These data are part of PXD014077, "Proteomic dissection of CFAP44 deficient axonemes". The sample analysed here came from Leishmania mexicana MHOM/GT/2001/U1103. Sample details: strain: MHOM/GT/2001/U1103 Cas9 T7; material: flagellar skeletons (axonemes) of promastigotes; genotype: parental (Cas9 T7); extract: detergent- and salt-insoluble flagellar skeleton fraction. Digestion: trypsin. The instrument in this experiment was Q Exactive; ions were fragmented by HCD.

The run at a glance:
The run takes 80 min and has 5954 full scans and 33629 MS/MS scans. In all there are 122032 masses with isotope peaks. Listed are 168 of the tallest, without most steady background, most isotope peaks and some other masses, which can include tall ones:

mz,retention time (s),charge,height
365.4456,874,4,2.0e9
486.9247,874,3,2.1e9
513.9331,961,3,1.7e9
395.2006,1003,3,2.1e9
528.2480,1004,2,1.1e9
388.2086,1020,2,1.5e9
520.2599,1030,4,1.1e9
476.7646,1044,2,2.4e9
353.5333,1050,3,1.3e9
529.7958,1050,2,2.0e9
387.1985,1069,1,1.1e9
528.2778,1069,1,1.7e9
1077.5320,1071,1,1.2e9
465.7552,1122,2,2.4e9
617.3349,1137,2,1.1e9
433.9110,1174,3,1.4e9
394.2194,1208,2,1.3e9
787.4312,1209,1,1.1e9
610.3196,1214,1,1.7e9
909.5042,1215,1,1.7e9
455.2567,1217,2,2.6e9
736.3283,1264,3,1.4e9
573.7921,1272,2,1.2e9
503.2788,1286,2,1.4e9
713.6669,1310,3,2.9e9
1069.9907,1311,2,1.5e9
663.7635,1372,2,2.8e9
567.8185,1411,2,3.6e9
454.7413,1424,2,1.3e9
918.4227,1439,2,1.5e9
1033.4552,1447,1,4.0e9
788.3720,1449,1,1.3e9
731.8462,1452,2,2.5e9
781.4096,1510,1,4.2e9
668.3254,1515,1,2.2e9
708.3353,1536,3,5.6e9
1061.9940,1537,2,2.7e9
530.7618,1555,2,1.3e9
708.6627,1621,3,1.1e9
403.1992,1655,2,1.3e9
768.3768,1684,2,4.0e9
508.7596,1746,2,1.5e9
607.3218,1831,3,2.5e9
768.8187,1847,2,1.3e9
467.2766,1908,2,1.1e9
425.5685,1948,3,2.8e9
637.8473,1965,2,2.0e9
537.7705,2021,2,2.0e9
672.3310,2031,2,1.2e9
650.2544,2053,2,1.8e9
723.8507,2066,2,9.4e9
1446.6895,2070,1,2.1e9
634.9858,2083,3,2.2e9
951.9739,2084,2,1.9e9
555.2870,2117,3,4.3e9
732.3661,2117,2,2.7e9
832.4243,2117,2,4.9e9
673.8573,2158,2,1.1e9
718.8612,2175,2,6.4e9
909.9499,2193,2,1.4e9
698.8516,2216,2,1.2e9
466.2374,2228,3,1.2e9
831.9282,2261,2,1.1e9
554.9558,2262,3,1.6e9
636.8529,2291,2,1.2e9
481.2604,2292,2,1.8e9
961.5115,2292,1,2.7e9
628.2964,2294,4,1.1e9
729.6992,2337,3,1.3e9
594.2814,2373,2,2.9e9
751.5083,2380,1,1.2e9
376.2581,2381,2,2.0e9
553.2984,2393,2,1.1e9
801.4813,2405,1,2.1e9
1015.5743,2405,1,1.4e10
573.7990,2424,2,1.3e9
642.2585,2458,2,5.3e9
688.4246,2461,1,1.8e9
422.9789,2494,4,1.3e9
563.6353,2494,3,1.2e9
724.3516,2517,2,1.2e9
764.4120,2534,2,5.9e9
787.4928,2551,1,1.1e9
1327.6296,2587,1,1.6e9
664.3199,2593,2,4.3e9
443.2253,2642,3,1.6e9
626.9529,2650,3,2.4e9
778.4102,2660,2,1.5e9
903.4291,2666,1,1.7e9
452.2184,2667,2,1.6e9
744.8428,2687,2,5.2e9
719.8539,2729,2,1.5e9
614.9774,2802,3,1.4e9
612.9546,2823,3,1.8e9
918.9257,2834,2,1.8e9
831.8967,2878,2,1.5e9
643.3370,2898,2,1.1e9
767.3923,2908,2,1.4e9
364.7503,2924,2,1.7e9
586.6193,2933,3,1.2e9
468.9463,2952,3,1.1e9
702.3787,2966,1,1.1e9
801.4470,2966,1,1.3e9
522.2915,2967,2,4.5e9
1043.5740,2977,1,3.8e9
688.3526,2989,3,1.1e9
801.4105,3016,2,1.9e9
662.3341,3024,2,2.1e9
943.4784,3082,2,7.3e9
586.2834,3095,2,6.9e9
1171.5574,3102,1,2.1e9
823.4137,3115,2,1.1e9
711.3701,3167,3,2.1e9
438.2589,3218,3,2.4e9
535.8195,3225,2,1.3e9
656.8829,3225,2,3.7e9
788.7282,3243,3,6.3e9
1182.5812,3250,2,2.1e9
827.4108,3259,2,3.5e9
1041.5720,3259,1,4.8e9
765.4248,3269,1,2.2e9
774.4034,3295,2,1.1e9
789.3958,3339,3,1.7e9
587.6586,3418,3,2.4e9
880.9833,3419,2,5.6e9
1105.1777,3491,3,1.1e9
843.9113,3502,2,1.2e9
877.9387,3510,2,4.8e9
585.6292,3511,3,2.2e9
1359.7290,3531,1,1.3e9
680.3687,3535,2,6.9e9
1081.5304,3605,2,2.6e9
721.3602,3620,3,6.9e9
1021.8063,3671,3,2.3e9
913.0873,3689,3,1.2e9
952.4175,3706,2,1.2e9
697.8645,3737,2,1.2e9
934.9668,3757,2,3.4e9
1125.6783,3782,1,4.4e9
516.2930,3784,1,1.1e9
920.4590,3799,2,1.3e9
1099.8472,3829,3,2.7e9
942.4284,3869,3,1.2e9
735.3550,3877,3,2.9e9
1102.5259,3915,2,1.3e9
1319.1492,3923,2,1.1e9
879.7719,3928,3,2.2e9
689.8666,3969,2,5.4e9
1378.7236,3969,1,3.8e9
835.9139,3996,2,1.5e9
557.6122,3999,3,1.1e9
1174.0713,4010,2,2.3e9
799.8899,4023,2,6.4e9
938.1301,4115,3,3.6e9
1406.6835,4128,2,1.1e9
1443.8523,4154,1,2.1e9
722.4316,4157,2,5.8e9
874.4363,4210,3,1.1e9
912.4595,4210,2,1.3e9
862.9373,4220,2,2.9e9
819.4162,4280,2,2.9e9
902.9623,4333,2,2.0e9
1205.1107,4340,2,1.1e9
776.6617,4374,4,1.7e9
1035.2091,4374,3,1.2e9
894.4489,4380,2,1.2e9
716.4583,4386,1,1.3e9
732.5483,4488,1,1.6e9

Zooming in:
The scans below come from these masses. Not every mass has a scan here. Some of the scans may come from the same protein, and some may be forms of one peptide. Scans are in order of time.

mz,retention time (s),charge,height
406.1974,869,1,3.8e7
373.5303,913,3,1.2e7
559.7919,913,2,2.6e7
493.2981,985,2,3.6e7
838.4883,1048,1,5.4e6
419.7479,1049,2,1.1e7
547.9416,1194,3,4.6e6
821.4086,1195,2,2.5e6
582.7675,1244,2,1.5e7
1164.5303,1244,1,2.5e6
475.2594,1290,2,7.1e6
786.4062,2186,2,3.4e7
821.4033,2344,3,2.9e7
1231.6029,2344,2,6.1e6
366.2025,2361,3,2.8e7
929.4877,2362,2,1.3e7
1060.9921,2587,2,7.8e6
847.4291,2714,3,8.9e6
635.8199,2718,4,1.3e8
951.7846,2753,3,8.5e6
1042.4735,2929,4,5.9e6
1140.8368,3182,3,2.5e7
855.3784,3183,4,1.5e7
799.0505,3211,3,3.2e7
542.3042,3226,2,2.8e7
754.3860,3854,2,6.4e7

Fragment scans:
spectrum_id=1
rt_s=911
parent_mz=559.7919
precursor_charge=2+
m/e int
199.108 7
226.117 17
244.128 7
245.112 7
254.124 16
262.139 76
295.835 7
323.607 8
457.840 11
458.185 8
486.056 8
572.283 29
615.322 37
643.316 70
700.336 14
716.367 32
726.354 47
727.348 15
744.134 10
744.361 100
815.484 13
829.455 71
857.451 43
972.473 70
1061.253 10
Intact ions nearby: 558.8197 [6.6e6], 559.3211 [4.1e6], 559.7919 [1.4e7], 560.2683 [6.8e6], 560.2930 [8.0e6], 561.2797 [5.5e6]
Rank 1: NRETAATLDK - 99%
Assigned peaks: {"b7": 744.361, "y2": 262.139, "a8": 829.455, "b6": 643.316, "b9": 972.473, "b7-H2O": 726.354, "b8": 857.451, "a6": 615.322, "a7": 716.367, "b5": 572.283, "b2-NH3": 254.124, "b7-NH3": 727.348, "y2-H2O": 244.128, "y2-NH3": 245.112}

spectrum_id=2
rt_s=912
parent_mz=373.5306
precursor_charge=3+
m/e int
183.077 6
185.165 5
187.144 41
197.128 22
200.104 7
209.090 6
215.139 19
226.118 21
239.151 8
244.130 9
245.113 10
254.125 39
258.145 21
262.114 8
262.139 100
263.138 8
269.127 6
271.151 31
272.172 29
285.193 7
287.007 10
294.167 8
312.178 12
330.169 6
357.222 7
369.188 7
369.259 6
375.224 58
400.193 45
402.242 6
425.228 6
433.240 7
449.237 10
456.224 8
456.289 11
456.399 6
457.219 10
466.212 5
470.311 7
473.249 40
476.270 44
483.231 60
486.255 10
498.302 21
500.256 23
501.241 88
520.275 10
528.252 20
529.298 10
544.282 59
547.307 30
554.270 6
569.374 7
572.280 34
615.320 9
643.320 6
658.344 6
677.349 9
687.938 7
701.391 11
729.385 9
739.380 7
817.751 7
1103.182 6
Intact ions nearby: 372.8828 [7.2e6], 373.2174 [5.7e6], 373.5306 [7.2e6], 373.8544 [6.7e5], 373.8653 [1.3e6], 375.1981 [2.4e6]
The same neutral mass as scan 1, in a different charge state and at about the same time. The peaks in common include scan 1's b5, b6 and y2.
Rank 1: NRETAATLDK - 99%
Assigned peaks: {"y2": 262.139, "b4": 501.241, "b4-H2O": 483.231, "a5": 544.282, "y3": 375.224, "b3": 400.193, "y4": 476.270, "int(TL-CO)": 187.144, "a4": 473.249, "b2-NH3": 254.125, "b5": 572.280, "b2": 271.151, "y5": 547.307, "int(TL-H2O)": 197.128, "int(TL)": 215.139, "y2-NH3": 245.113, "y5-H2O": 529.298, "a6": 615.320, "y2-H2O": 244.130, "b5-H2O": 554.270, "b6": 643.320}
Probable co-eluting peptide: LVREVSSAQK [z=3] - b3 369.259, y4 433.240, b4 498.302, y5 520.275

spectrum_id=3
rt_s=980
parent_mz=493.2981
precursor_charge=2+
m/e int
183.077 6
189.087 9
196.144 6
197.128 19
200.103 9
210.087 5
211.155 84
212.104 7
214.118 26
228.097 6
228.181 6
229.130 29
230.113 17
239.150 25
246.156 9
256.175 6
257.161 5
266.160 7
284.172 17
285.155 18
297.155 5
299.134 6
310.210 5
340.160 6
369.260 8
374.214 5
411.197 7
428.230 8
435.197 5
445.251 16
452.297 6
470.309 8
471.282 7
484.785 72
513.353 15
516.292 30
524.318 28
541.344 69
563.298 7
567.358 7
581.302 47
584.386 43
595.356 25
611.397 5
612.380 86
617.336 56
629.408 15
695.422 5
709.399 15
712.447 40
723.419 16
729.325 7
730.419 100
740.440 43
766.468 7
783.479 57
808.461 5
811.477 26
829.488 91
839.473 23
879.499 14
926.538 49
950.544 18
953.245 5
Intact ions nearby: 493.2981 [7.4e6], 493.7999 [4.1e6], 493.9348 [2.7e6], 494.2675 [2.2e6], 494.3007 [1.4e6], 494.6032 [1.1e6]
Rank 1: RVLTAAQAR - 99%
Assigned peaks: {"y7": 730.419, "y8": 829.488, "b6": 612.380, "p-NH3++": 484.785, "b5": 541.344, "a8": 783.479, "y6": 617.336, "a6": 584.386, "b7": 740.440, "a7": 712.447, "y5": 516.292, "y2-NH3": 229.130, "b5-NH3": 524.318, "b8": 811.477, "b2-NH3": 239.150, "b6-NH3": 595.356, "y4": 445.251, "b7-NH3": 723.419, "a5": 513.353, "int(AQ)": 200.103, "y2": 246.156, "b3": 369.260, "b4": 470.309, "b4-H2O": 452.297, "a2": 228.181, "b2": 256.175, "y3": 374.214}

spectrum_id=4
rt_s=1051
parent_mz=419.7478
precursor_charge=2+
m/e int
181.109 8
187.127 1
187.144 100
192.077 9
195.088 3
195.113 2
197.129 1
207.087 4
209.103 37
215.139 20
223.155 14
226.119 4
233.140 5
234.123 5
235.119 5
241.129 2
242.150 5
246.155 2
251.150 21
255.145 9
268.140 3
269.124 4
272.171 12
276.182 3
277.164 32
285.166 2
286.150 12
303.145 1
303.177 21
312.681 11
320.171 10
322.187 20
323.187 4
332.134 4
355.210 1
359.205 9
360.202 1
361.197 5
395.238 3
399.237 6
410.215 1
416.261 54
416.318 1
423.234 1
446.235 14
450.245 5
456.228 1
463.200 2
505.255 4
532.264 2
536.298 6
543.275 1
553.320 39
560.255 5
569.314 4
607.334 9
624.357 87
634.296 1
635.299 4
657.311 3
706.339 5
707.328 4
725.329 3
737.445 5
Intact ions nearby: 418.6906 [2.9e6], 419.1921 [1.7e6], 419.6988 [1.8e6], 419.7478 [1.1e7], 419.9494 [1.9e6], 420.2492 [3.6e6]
Rank 1: TLAHIQR - 99%
Assigned peaks: {"a2": 187.144, "y5": 624.357, "y3": 416.261, "y4": 553.320, "int(AH)": 209.103, "y4++": 277.164, "y2": 303.177, "int(HI)": 251.150, "int(LAH)": 322.187, "b2": 215.139, "int(HI-CO)": 223.155, "y2-NH3": 286.150, "y5++": 312.681, "y5-NH3": 607.334, "int(AH-CO)": 181.109, "y4-NH3": 536.298, "y3-NH3": 399.237, "int(IQ)": 242.150, "y6": 737.445, "int(AHIQ)": 450.245, "a4": 395.238, "y2-H2O": 285.166, "b4": 423.234, "b2-H2O": 197.129}

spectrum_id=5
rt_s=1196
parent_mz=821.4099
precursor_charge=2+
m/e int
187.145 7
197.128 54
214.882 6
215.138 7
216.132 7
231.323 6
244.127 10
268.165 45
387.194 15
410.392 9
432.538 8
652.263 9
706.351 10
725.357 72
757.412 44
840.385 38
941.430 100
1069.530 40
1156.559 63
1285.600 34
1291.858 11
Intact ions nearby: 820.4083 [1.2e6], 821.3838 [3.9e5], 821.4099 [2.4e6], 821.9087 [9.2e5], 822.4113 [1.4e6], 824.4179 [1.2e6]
Rank 1: LTAAESKTDSYAASAR - 90%
Assigned peaks: {"y9": 941.430, "y7": 725.357, "y11": 1156.559, "b2-H2O": 197.128, "b3-H2O": 268.165, "y10": 1069.530, "y8": 840.385, "y12": 1285.600, "y4-NH3": 387.194, "int(TAA)": 244.127, "int(SK)": 216.132, "b2": 215.138, "a2": 187.145}

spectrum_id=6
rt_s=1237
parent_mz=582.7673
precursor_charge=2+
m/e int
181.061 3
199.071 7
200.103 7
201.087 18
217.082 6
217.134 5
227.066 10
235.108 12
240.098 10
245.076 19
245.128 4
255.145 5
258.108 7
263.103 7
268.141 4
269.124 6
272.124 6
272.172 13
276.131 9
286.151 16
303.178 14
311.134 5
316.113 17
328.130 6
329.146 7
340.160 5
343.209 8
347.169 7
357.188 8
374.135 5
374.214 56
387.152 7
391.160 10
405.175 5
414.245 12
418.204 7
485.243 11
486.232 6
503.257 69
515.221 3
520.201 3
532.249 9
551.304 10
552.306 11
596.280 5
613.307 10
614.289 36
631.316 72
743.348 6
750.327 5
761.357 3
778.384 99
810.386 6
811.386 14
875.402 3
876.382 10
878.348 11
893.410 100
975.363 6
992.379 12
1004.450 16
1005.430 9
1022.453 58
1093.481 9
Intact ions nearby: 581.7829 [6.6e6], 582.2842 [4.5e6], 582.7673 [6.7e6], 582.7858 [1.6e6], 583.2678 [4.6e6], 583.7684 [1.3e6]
Rank 1: AAEDFQEAQR - 99%
Assigned peaks: {"y7": 893.410, "y6": 778.384, "y5": 631.316, "y4": 503.257, "y8": 1022.453, "y3": 374.214, "y5-NH3": 614.289, "int(ED)": 245.076, "int(AE)": 201.087, "int(AED)": 316.113, "y2-NH3": 286.151, "y8-H2O": 1004.450, "y2": 303.178, "int(DF-CO)": 235.108, "y4-H2O": 485.243, "int(QE-H2O)": 240.098, "int(ED-H2O)": 227.066, "y7-NH3": 876.382, "int(DFQ)": 391.160, "y5-H2O": 613.307, "y9": 1093.481, "y8-NH3": 1005.430, "y3-NH3": 357.188, "b4": 387.152, "int(QEA)": 329.146, "int(DF)": 263.103, "int(AQ)": 200.103, "int(QE)": 258.108, "b3": 272.124, "int(ED-CO)": 217.082, "y4-NH3": 486.232, "int(QEA-H2O)": 311.134, "int(FQE)": 405.175, "int(EDFQ)": 520.201, "y7-H2O": 875.402, "y6-NH3": 761.357}

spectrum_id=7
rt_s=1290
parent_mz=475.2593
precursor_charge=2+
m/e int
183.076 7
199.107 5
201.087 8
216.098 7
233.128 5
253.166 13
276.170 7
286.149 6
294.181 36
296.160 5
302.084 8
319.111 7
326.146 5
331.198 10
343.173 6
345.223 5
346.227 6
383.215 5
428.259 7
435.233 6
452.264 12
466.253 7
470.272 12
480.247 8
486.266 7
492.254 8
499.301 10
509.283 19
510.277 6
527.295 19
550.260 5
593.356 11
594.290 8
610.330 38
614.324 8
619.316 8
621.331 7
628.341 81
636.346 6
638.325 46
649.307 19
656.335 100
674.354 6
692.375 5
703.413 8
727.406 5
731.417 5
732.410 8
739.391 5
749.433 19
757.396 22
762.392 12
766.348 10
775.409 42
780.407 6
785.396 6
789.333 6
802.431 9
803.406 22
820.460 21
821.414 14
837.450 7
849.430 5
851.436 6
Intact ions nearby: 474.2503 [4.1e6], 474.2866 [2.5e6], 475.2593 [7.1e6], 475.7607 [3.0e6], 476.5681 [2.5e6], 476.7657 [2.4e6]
Rank 1: EALRGEFK - 99%
Assigned peaks: {"b6": 656.335, "a6": 628.341, "b6-H2O": 638.325, "a7": 775.409, "y2": 294.181, "b7": 803.406, "b5-H2O": 509.283, "y6": 749.433, "b5": 527.295, "b4-H2O": 452.264, "b4": 470.272, "a5": 499.301, "y4": 480.247, "b2": 201.087, "y6-NH3": 732.410, "y5-NH3": 619.316, "p-H2O++": 466.253, "b2-H2O": 183.076, "y2-H2O": 276.170, "y5": 636.346, "int(RGE)": 343.173, "b7-H2O": 785.396, "y6-H2O": 731.417, "b3-H2O": 296.160}

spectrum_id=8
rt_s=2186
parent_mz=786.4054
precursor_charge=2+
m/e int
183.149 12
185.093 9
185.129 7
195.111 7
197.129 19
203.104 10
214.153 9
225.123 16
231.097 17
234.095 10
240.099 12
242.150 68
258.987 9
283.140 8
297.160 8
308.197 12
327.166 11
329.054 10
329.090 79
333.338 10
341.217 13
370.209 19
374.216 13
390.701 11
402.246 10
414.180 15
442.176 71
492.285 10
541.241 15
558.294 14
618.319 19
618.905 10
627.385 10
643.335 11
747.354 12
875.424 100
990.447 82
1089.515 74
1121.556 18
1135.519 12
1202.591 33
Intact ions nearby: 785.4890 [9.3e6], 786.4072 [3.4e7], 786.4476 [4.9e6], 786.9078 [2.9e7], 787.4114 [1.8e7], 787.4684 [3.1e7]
Rank 1: LQQLVDGAESEVQR - 99%
Assigned peaks: {"y8": 875.424, "y9": 990.447, "y10": 1089.515, "b2": 242.150, "y11": 1202.591, "b3": 370.209, "y5": 618.319, "b2-NH3": 225.123, "int(QLV)": 341.217, "y6": 747.354, "y3": 402.246, "a2": 214.153}

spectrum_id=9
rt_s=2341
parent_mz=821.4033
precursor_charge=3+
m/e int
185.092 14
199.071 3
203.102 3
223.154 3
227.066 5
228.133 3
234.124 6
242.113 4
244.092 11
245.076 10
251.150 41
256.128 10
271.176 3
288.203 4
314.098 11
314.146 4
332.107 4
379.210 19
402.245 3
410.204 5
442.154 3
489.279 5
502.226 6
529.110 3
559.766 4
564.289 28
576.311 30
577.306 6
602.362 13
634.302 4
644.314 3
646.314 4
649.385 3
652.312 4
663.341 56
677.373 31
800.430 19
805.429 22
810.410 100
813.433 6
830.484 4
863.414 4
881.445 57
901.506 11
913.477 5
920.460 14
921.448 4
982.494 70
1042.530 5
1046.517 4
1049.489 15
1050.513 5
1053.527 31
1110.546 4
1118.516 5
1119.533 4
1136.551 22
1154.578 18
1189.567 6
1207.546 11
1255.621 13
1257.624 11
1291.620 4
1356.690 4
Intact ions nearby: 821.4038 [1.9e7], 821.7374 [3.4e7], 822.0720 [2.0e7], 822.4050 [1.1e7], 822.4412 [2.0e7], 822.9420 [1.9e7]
Rank 1: LHQGQIQDESATTATAFSSSNLR - 99%
Assigned peaks: {"y7": 810.410, "y9": 982.494, "y8": 881.445, "y6": 663.341, "b2": 251.150, "b6": 677.373, "y10": 1053.527, "y5": 576.311, "b5": 564.289, "b7": 805.429, "b3": 379.210, "y11": 1154.578, "b9": 1049.489, "int(TT-H2O)": 185.092, "b8": 920.460, "y12": 1255.621, "int(DES-H2O)": 314.098, "int(QD)": 244.092, "int(DE)": 245.076, "b11-H2O": 1189.567, "b10-H2O": 1118.516, "y4": 489.279, "int(DE-H2O)": 227.066, "y6-NH3": 646.314, "int(DES)": 332.107, "y2": 288.203, "int(QGQ)": 314.146, "b10-H2O++": 559.766, "int(NL)": 228.133, "y3": 402.245, "int(TT)": 203.102, "y2-NH3": 271.176, "a2": 223.154}

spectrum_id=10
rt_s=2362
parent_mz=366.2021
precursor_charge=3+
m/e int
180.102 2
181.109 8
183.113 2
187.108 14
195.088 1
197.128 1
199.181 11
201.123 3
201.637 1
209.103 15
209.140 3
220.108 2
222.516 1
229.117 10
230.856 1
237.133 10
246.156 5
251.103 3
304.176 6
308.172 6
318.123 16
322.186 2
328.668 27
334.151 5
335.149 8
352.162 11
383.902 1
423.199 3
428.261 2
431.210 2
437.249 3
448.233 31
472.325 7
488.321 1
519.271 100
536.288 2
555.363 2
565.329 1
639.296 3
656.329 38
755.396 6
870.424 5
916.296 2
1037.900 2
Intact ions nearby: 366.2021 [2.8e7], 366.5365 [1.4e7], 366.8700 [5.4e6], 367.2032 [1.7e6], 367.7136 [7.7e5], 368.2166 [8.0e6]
Rank 1: LLDVHALC[+57.0215]R - 99%
Assigned peaks: {"y4": 519.271, "y5": 656.329, "y3": 448.233, "y5++": 328.668, "y2-NH3": 318.123, "int(HA)": 209.103, "int(DVH)": 352.162, "a2": 199.181, "int(LD)": 229.117, "int(VH)": 237.133, "int(HA-CO)": 181.109, "y2": 335.149, "y6": 755.396, "int(VHA)": 308.172, "y7": 870.424, "int(LD-CO)": 201.123, "int(DVHA)": 423.199, "y5-NH3": 639.296, "int(VH-CO)": 209.140, "y3-NH3": 431.210, "int(HAL)": 322.186}

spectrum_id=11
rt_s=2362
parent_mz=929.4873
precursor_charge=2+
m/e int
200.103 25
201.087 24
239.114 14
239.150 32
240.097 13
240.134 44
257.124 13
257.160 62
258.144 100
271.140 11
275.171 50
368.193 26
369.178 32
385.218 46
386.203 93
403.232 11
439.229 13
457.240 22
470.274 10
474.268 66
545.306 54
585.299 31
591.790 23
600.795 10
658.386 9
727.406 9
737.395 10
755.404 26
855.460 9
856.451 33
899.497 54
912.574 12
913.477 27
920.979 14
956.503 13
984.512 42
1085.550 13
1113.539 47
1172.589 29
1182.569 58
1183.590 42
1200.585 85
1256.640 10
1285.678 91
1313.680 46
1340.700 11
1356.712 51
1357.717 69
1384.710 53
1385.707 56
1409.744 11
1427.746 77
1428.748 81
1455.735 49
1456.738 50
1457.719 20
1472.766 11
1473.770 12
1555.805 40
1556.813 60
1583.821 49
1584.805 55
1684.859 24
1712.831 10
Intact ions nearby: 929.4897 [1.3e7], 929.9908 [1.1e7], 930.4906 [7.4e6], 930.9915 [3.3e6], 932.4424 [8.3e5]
Rank 1: EALRDGLTGAESIAAQQK - 99%
Assigned peaks: {"y2-NH3": 258.144, "y3-NH3": 386.203, "a13": 1285.678, "b12": 1200.585, "a15 M+1": 1428.748, "a15": 1427.746, "a14 M+1": 1357.717, "y4": 474.268, "y2-H2O": 257.160, "a16 M+1": 1556.813, "b12-H2O": 1182.569, "b14 M+1": 1385.707, "y5": 545.306, "b14": 1384.710, "a14": 1356.712, "b15 M+1": 1456.738, "y2": 275.171, "b16": 1583.821, "b15": 1455.735, "b11": 1113.539, "y3-H2O": 385.218, "b13": 1313.680, "b10": 984.512, "a16": 1555.805, "b8": 856.451, "b5": 585.299, "a12": 1172.589, "b9": 913.477, "b7": 755.404, "int(AQ)": 200.103, "b2": 201.087, "b12-H2O++": 591.790, "b9++": 457.240, "p-NH3++": 920.979, "int(QQ)": 257.124, "y11-H2O": 1085.550, "y3": 403.232, "int(AAQ)": 271.140, "b4": 470.274, "b7-H2O": 737.395, "b12++": 600.795, "y13-NH3": 1256.640, "y7-H2O": 727.406, "y6": 658.386}

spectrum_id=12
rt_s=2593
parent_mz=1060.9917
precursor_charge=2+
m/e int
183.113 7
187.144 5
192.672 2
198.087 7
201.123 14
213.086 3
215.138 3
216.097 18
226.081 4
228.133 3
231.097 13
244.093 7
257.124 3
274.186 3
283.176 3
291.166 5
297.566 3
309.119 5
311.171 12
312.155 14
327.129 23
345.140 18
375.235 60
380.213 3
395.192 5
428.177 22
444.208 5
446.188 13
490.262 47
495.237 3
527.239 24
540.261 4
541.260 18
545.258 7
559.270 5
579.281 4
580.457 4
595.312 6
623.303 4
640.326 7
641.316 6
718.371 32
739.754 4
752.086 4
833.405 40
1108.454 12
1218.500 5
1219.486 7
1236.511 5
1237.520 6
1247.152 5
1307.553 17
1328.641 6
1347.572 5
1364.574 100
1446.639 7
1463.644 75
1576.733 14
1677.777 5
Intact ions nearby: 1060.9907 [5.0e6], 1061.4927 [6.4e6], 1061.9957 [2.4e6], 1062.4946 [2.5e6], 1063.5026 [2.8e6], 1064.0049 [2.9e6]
Rank 1: VTENTIVGAQC[+57.0215]DDLDDTVR - 99%
Assigned peaks: {"y12": 1364.574, "y13": 1463.644, "y3": 375.235, "y4": 490.262, "y7": 833.405, "y6": 718.371, "b5-H2O": 527.239, "int(TEN-H2O)": 327.129, "int(TEN)": 345.140, "int(NT)": 216.097, "y11": 1307.553, "b2": 201.123, "y14": 1576.733, "b3-H2O": 312.155, "int(TENT)": 446.188, "int(TE)": 231.097, "y9": 1108.454, "int(NT-H2O)": 198.087, "b2-H2O": 183.113, "b5": 545.258, "y10-NH3": 1219.486, "int(EN)": 244.093, "b6-H2O": 640.326, "b6-NH3": 641.316, "y10 M+1": 1237.520, "b4": 444.208, "int(TI-CO)": 187.144, "y15": 1677.777, "y10-H2O": 1218.500, "y10": 1236.511, "int(EN-H2O)": 226.081, "int(TI)": 215.138, "int(GAQ)": 257.124, "y2": 274.186, "int(VGA)": 228.133, "int(TE-H2O)": 213.086}

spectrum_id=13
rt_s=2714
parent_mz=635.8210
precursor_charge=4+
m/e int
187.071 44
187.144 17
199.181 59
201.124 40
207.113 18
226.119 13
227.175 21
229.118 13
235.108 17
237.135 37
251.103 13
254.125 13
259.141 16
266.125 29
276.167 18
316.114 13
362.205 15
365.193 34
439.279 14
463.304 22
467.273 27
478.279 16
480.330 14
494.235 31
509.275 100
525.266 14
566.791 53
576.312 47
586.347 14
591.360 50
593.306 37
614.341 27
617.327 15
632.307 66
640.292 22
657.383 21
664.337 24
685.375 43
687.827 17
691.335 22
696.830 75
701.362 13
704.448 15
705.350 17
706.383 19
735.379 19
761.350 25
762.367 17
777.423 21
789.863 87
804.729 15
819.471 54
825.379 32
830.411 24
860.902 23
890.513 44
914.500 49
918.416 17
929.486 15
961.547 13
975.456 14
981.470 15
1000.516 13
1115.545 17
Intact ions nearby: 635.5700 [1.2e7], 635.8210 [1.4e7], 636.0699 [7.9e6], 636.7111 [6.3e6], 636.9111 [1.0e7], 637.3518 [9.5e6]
Rank 1: LIVHQIDAAGEEMDAVRDNSVTR picked at isotope +1 - 99%
Assigned peaks: {"y9++": 509.275, "y14++": 789.863, "y12++": 696.830, "y11++": 632.307, "a2": 199.181, "b7": 819.471, "y10++": 566.791, "b5": 591.360, "y5": 576.312, "b8": 890.513, "int(DA)": 187.071, "int(VT)": 201.124, "int(VH)": 237.135, "int(VHQ)": 365.193, "y15++": 825.379, "int(HQID)": 494.235, "int(HQ)": 266.125, "y13++": 761.350, "y7-NH3": 830.411, "y16++": 860.902, "y6": 691.335, "b4": 463.304, "b2": 227.175, "y2": 276.167, "y10-NH3": 1115.545, "y17++": 918.416, "y12-H2O++": 687.827, "int(IVHQ)": 478.279, "y2-NH3": 259.141, "b6": 704.448, "y8-NH3": 929.486, "b9": 961.547, "int(ID)": 229.118, "y9-NH3": 1000.516, "int(GEE)": 316.114}

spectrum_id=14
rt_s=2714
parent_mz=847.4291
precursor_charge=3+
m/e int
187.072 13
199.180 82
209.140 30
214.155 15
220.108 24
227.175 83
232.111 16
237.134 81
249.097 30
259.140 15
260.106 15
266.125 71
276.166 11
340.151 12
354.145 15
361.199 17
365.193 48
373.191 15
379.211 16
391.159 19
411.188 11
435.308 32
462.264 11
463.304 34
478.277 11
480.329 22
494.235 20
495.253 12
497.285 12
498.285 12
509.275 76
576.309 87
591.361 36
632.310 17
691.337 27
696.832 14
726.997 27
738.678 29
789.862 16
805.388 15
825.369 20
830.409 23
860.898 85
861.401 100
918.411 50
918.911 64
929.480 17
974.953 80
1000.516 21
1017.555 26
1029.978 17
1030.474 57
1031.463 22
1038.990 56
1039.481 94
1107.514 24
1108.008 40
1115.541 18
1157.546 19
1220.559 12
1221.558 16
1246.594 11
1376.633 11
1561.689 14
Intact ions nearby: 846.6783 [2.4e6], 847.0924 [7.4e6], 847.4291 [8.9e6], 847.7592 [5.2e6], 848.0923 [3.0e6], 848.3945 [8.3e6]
Rank 1: LIVHQIDAAGEEMDAVRDNSVTR picked at isotope +1 - 99%
Assigned peaks: {"y16++ M+1": 861.401, "y5": 576.309, "y16++": 860.898, "b2": 227.175, "a2": 199.180, "int(VH)": 237.134, "y18++": 974.953, "y9++": 509.275, "int(HQ)": 266.125, "y17++ M+1": 918.911, "y19-NH3++": 1030.474, "y19++": 1038.990, "y17++": 918.411, "int(VHQ)": 365.193, "y20++ M+1": 1108.008, "b5": 591.361, "b4": 463.304, "a4": 435.308, "int(VH-CO)": 209.140, "y20+++": 738.678, "y6": 691.337, "y20++": 1107.514, "y7-NH3": 830.409, "y9-NH3": 1000.516, "int(HQID)": 494.235, "y10-NH3": 1115.541, "y11++": 632.310, "y8-NH3": 929.480, "y19-H2O++": 1029.978, "int(HQI)": 379.211, "y14++": 789.862, "y2-NH3": 259.140, "y12++": 696.832, "y14-NH3": 1561.689, "int(DA)": 187.072, "y4": 462.264, "y2": 276.166, "int(IVHQ)": 478.277, "y11-NH3": 1246.594}

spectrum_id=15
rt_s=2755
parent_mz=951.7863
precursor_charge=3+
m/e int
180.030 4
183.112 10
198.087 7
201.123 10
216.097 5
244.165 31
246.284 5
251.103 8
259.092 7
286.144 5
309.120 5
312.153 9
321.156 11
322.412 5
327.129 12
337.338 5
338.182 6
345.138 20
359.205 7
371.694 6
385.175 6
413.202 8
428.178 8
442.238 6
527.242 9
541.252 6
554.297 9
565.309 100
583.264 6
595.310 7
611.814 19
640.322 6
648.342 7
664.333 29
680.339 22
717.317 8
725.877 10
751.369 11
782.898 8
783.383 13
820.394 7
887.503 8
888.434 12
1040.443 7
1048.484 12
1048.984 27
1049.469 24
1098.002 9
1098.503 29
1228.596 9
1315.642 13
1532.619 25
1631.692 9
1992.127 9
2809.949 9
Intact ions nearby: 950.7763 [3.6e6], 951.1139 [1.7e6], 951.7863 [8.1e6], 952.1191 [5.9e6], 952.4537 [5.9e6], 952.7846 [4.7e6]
Rank 1: VTENTIVGAQC[+57.0215]DDLDDTVRAN[+0.9840]GAVYR - 90%
Assigned peaks: {"y5": 565.309, "y20++": 1098.503, "y19++": 1048.984, "y6": 680.339, "int(TEN)": 345.138, "y11++": 611.814, "y14++": 783.383, "int(TEN-H2O)": 327.129, "y7": 751.369, "y2-NH3": 321.156, "b2": 201.123, "b2-H2O": 183.112, "y13++": 725.877, "b5-H2O": 527.242, "b3-H2O": 312.153, "y10++": 554.297, "b15": 1631.692, "y19-NH3++": 1040.443, "int(NT-H2O)": 198.087, "b6-H2O": 640.322, "int(VRAN[+0.9840])": 442.238, "y2": 338.182, "int(NT)": 216.097}

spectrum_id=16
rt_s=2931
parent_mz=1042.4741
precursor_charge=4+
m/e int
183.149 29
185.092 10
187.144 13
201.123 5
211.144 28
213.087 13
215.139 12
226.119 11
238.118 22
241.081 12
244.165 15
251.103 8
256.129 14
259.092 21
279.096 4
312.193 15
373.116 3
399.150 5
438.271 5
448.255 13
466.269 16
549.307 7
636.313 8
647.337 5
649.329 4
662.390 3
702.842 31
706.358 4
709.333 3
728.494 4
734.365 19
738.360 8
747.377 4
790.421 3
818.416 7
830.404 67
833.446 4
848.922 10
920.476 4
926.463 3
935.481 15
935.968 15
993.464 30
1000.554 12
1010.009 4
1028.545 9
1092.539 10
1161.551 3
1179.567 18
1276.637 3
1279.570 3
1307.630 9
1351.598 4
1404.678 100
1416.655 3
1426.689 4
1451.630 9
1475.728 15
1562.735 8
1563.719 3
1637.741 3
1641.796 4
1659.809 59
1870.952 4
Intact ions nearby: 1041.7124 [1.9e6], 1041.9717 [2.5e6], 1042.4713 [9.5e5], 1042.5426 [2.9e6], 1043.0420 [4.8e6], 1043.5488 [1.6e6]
Rank 1: RFEEGKAPLPDADTPAPDC[+57.0215]TTEQWTAFC[+57.0215]EHC[+57.0215]QTVAK picked at isotope +3 - 60%
Assigned peaks: {"a9": 1000.554, "b9": 1028.545, "y12": 1451.630, "b7": 818.416, "y2-NH3": 201.123, "b12-H2O++": 647.337, "b6": 747.377, "b13": 1426.689, "y6": 706.358, "y10": 1279.570, "a7": 790.421, "y13": 1637.741}

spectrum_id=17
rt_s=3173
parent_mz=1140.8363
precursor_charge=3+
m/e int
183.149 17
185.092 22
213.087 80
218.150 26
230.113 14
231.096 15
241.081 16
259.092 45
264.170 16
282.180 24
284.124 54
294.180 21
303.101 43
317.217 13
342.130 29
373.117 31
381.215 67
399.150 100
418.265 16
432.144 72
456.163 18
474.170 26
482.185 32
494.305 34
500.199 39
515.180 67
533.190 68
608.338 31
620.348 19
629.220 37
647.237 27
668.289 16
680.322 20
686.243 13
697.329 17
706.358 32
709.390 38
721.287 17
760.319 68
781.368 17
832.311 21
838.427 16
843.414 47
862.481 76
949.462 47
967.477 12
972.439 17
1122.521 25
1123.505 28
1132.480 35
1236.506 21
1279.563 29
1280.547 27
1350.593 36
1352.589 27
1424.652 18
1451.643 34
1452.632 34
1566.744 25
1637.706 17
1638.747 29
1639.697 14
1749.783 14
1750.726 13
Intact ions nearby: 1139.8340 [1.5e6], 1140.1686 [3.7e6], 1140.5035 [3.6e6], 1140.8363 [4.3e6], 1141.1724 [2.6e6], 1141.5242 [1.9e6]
Rank 1: APLPDADTPAPDC[+57.0215]TTEQWTAFC[+57.0215]EHC[+57.0215]QTVAK picked at isotope +3 - 98%
Assigned peaks: {"int(PDAD)": 399.150, "int(PDA)": 284.124, "y7": 843.414, "b10": 949.462, "int(PDADT)": 500.199, "y11": 1350.593, "y9": 1132.480, "y12": 1451.643, "y6": 706.358, "int(PDC[+57.0215])": 373.117, "y10": 1279.563, "y2": 218.150, "b3": 282.180, "b7": 680.322, "y8": 972.439, "y13": 1637.706, "b8": 781.368, "b3-H2O": 264.170, "y4": 418.265, "y3": 317.217}

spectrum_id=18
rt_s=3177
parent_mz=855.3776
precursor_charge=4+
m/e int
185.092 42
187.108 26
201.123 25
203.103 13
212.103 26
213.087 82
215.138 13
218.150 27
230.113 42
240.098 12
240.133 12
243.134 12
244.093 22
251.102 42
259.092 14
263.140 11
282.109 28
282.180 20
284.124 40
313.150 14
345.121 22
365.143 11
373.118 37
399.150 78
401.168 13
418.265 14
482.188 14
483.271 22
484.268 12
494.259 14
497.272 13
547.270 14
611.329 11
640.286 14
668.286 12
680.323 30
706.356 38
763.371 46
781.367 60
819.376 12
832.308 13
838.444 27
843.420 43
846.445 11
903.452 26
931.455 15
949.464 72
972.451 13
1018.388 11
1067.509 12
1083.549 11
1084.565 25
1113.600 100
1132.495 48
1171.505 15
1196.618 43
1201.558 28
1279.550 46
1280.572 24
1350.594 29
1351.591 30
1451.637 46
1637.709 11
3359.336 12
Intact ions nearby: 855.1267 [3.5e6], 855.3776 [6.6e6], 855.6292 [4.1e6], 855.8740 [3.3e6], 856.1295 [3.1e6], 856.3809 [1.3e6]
Rank 1: APLPDADTPAPDC[+57.0215]TTEQWTAFC[+57.0215]EHC[+57.0215]QTVAK picked at isotope +1 - 98%
Assigned peaks: {"int(PDAD)": 399.150, "b10": 949.464, "b8": 781.367, "y9": 1132.495, "y10": 1279.550, "b8-H2O": 763.371, "y12": 1451.637, "y7": 843.420, "int(PDA)": 284.124, "y6": 706.356, "int(PDC[+57.0215])": 373.118, "y11 M+1": 1351.591, "b7": 680.323, "y11": 1350.594, "y2": 218.150, "y2-NH3": 201.123, "b3": 282.180, "b10-H2O": 931.455, "y10++": 640.286, "y4": 418.265, "b5": 494.259, "y8": 972.451, "y13++": 819.376, "y13": 1637.709}

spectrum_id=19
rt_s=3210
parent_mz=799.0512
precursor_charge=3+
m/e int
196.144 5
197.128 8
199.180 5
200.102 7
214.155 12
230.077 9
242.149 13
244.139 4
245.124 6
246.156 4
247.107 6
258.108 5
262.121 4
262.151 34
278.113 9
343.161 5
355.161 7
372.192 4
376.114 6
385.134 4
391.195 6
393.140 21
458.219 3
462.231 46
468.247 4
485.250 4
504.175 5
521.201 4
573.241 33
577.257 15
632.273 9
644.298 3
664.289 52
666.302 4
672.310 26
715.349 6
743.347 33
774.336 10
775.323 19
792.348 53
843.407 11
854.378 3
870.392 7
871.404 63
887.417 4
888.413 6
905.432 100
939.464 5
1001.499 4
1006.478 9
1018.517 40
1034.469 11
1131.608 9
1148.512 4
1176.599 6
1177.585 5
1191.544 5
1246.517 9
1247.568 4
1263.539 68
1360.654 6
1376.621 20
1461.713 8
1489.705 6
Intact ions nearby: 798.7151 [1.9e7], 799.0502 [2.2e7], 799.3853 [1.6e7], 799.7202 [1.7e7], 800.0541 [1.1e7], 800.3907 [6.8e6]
Rank 1: WRDDVAQYNDLILQSDAESR picked at isotope +1 - 99%
Assigned peaks: {"y8": 905.432, "b10": 1263.539, "b7": 871.404, "y7": 792.348, "y6": 664.289, "y4": 462.231, "y9": 1018.517, "y2": 262.151, "b4": 573.241, "b6": 743.347, "b5": 672.310, "int(YND)": 393.140, "b11": 1376.621, "y7-NH3": 775.323, "y5": 577.257, "int(LQ)": 242.149, "int(LQ-CO)": 214.155, "b8": 1034.469, "a7": 843.407, "y7-H2O": 774.336, "y10": 1131.608, "int(ND)": 230.077, "b10++": 632.273, "b10-NH3": 1246.517, "int(YN)": 278.113, "a8": 1006.478, "a12": 1461.713, "int(AQ)": 200.102, "a6": 715.349, "y2-NH3": 245.124, "y8-NH3": 888.413, "b12": 1489.705, "y3": 391.195, "int(NDL)": 343.161, "y8-H2O": 887.417, "y9-NH3": 1001.499, "b9": 1148.512, "int(QYND)": 521.201, "y2-H2O": 244.139, "b7-NH3": 854.378, "b3": 458.219}

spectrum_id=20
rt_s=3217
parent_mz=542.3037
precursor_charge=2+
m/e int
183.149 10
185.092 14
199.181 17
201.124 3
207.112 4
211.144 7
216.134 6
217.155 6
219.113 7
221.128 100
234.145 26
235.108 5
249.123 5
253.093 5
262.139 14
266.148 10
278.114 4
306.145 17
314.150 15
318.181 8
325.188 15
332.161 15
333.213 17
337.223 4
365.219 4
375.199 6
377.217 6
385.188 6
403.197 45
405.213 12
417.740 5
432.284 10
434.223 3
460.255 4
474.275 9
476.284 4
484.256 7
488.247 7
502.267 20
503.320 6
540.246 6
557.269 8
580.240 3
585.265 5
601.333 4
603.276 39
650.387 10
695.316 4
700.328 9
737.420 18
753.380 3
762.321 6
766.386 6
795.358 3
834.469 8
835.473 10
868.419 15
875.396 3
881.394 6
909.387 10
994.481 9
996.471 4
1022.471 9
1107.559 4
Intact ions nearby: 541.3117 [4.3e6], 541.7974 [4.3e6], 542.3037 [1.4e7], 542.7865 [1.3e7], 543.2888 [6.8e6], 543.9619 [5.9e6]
Rank 1: TFPSFAVVSK picked at isotope +1 - 90%
Assigned peaks: {"a2": 221.128, "int(PSFA)": 403.197, "y2": 234.145, "int(PSFAV)": 502.267, "y7": 737.420, "y3": 333.213, "int(SFA)": 306.145, "int(FPS)": 332.161, "int(FPS-H2O)": 314.150, "int(SFAV)": 405.213, "y6": 650.387, "y8 M+1": 835.473, "y4": 432.284, "a3": 318.181, "y8": 834.469, "y2-H2O": 216.134, "y5": 503.320, "b2": 249.123, "y8++": 417.740, "int(PSFAVV)": 601.333}

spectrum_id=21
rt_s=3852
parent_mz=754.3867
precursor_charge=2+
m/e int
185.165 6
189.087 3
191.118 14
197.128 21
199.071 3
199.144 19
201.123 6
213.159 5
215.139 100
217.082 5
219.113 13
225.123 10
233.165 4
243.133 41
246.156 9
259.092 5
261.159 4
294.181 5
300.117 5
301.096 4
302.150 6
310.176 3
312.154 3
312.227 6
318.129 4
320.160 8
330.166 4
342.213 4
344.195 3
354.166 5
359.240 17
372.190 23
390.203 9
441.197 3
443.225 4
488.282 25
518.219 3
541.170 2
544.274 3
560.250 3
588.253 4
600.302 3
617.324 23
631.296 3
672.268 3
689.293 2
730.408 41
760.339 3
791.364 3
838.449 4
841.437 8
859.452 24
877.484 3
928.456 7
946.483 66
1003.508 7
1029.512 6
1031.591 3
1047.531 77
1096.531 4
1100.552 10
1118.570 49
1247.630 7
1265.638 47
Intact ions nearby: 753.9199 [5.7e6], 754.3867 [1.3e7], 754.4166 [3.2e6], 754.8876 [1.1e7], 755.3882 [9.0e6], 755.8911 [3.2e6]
Rank 1: EIFATSELEELAR - 99%
Assigned peaks: {"a2": 215.139, "y9": 1047.531, "y8": 946.483, "y10": 1118.570, "y11": 1265.638, "y6": 730.408, "b2": 243.133, "y4": 488.282, "y7": 859.452, "y5": 617.324, "b3-H2O": 372.190, "y3": 359.240, "int(FA-CO)": 191.118, "int(FA)": 219.113, "b2-H2O": 225.123, "y10-H2O": 1100.552, "b3": 390.203, "y2": 246.156, "int(FAT)": 320.160, "y7-H2O": 841.437, "y11-H2O": 1247.630, "y9-H2O": 1029.512, "int(FAT-H2O)": 302.150, "int(TSE-H2O)": 300.117, "int(SE)": 217.082, "int(EE)": 259.092, "int(IF-CO)": 233.165, "int(TSE)": 318.129, "int(IF)": 261.159, "int(SEL)": 330.166, "b4-H2O": 443.225, "y3-NH3": 342.213, "b5-H2O": 544.274, "int(SEL-H2O)": 312.154, "y5-NH3": 600.302, "int(TS)": 189.087, "int(SE-H2O)": 199.071}

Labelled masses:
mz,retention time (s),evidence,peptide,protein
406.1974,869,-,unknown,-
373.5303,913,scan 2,NRETAATLDK,Cilia- and flagella-associated protein 43 (E9B2B6)
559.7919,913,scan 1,NRETAATLDK,Cilia- and flagella-associated protein 43 (E9B2B6)
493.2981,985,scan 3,RVLTAAQAR,Cilia- and flagella-associated protein 43 (E9B2B6)
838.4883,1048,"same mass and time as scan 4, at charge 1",TLAHIQR,Cilia- and flagella-associated protein 43 (E9B2B6)
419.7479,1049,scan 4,TLAHIQR,Cilia- and flagella-associated protein 43 (E9B2B6)
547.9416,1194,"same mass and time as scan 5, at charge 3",LTAAESKTDSYAASAR,Cilia- and flagella-associated protein 43 (E9B2B6)
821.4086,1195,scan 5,LTAAESKTDSYAASAR,Cilia- and flagella-associated protein 43 (E9B2B6)
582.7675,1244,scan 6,AAEDFQEAQR,Cilia- and flagella-associated protein 43 (E9B2B6)
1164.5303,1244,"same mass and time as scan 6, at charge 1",AAEDFQEAQR,Cilia- and flagella-associated protein 43 (E9B2B6)
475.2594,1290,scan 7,EALRGEFK,Cilia- and flagella-associated protein 43 (E9B2B6)
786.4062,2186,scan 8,LQQLVDGAESEVQR,Cilia- and flagella-associated protein 43 (E9B2B6)
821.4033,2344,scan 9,LHQGQIQDESATTATAFSSSNLR,Cilia- and flagella-associated protein 43 (E9B2B6)
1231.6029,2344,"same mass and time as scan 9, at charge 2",LHQGQIQDESATTATAFSSSNLR,Cilia- and flagella-associated protein 43 (E9B2B6)
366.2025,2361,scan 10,LLDVHALC[+57.0215]R,Cilia- and flagella-associated protein 43 (E9B2B6)
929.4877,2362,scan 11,EALRDGLTGAESIAAQQK,Cilia- and flagella-associated protein 43 (E9B2B6)
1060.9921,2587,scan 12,VTENTIVGAQC[+57.0215]DDLDDTVR,Cilia- and flagella-associated protein 43 (E9B2B6)
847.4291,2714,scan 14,LIVHQIDAAGEEMDAVRDNSVTR picked at isotope +1,Cilia- and flagella-associated protein 43 (E9B2B6)
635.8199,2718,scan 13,LIVHQIDAAGEEMDAVRDNSVTR picked at isotope +1,Cilia- and flagella-associated protein 43 (E9B2B6)
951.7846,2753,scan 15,VTENTIVGAQC[+57.0215]DDLDDTVRAN[+0.9840]GAVYR,Cilia- and flagella-associated protein 43 (E9B2B6)
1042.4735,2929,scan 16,RFEEGKAPLPDADTPAPDC[+57.0215]TTEQWTAFC[+57.0215]EHC[+57.0215]QTVAK picked at isotope +3 (uncertain),"Cilia- and flagella-associated protein 43 (E9B2B6), if the peptide is right"
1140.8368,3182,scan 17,APLPDADTPAPDC[+57.0215]TTEQWTAFC[+57.0215]EHC[+57.0215]QTVAK picked at isotope +3,Cilia- and flagella-associated protein 43 (E9B2B6)
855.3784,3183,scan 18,APLPDADTPAPDC[+57.0215]TTEQWTAFC[+57.0215]EHC[+57.0215]QTVAK picked at isotope +1,Cilia- and flagella-associated protein 43 (E9B2B6)
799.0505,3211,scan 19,WRDDVAQYNDLILQSDAESR picked at isotope +1,Cilia- and flagella-associated protein 43 (E9B2B6)
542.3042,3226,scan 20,TFPSFAVVSK picked at isotope +1,Cilia- and flagella-associated protein 43 (E9B2B6)
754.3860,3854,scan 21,EIFATSELEELAR,Cilia- and flagella-associated protein 43 (E9B2B6)

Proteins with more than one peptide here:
- Scans 1, 2, 3, 4, 5, 6, 7, 8, 9, 10, 11, 12, 13, 14, 15, 17, 18, 19, 20 and 21: 17 peptides of Cilia- and flagella-associated protein 43 (LMXM_30_3150, E9B2B6). These scans cover residues 1011-1018, 1024-1033, 1081-1123, 1153-1206, 1210-1284, 1345-1351, 1382-1407, 1425-1437 and 1457-1466 of its 1469 residues. Scan 16 may belong here too.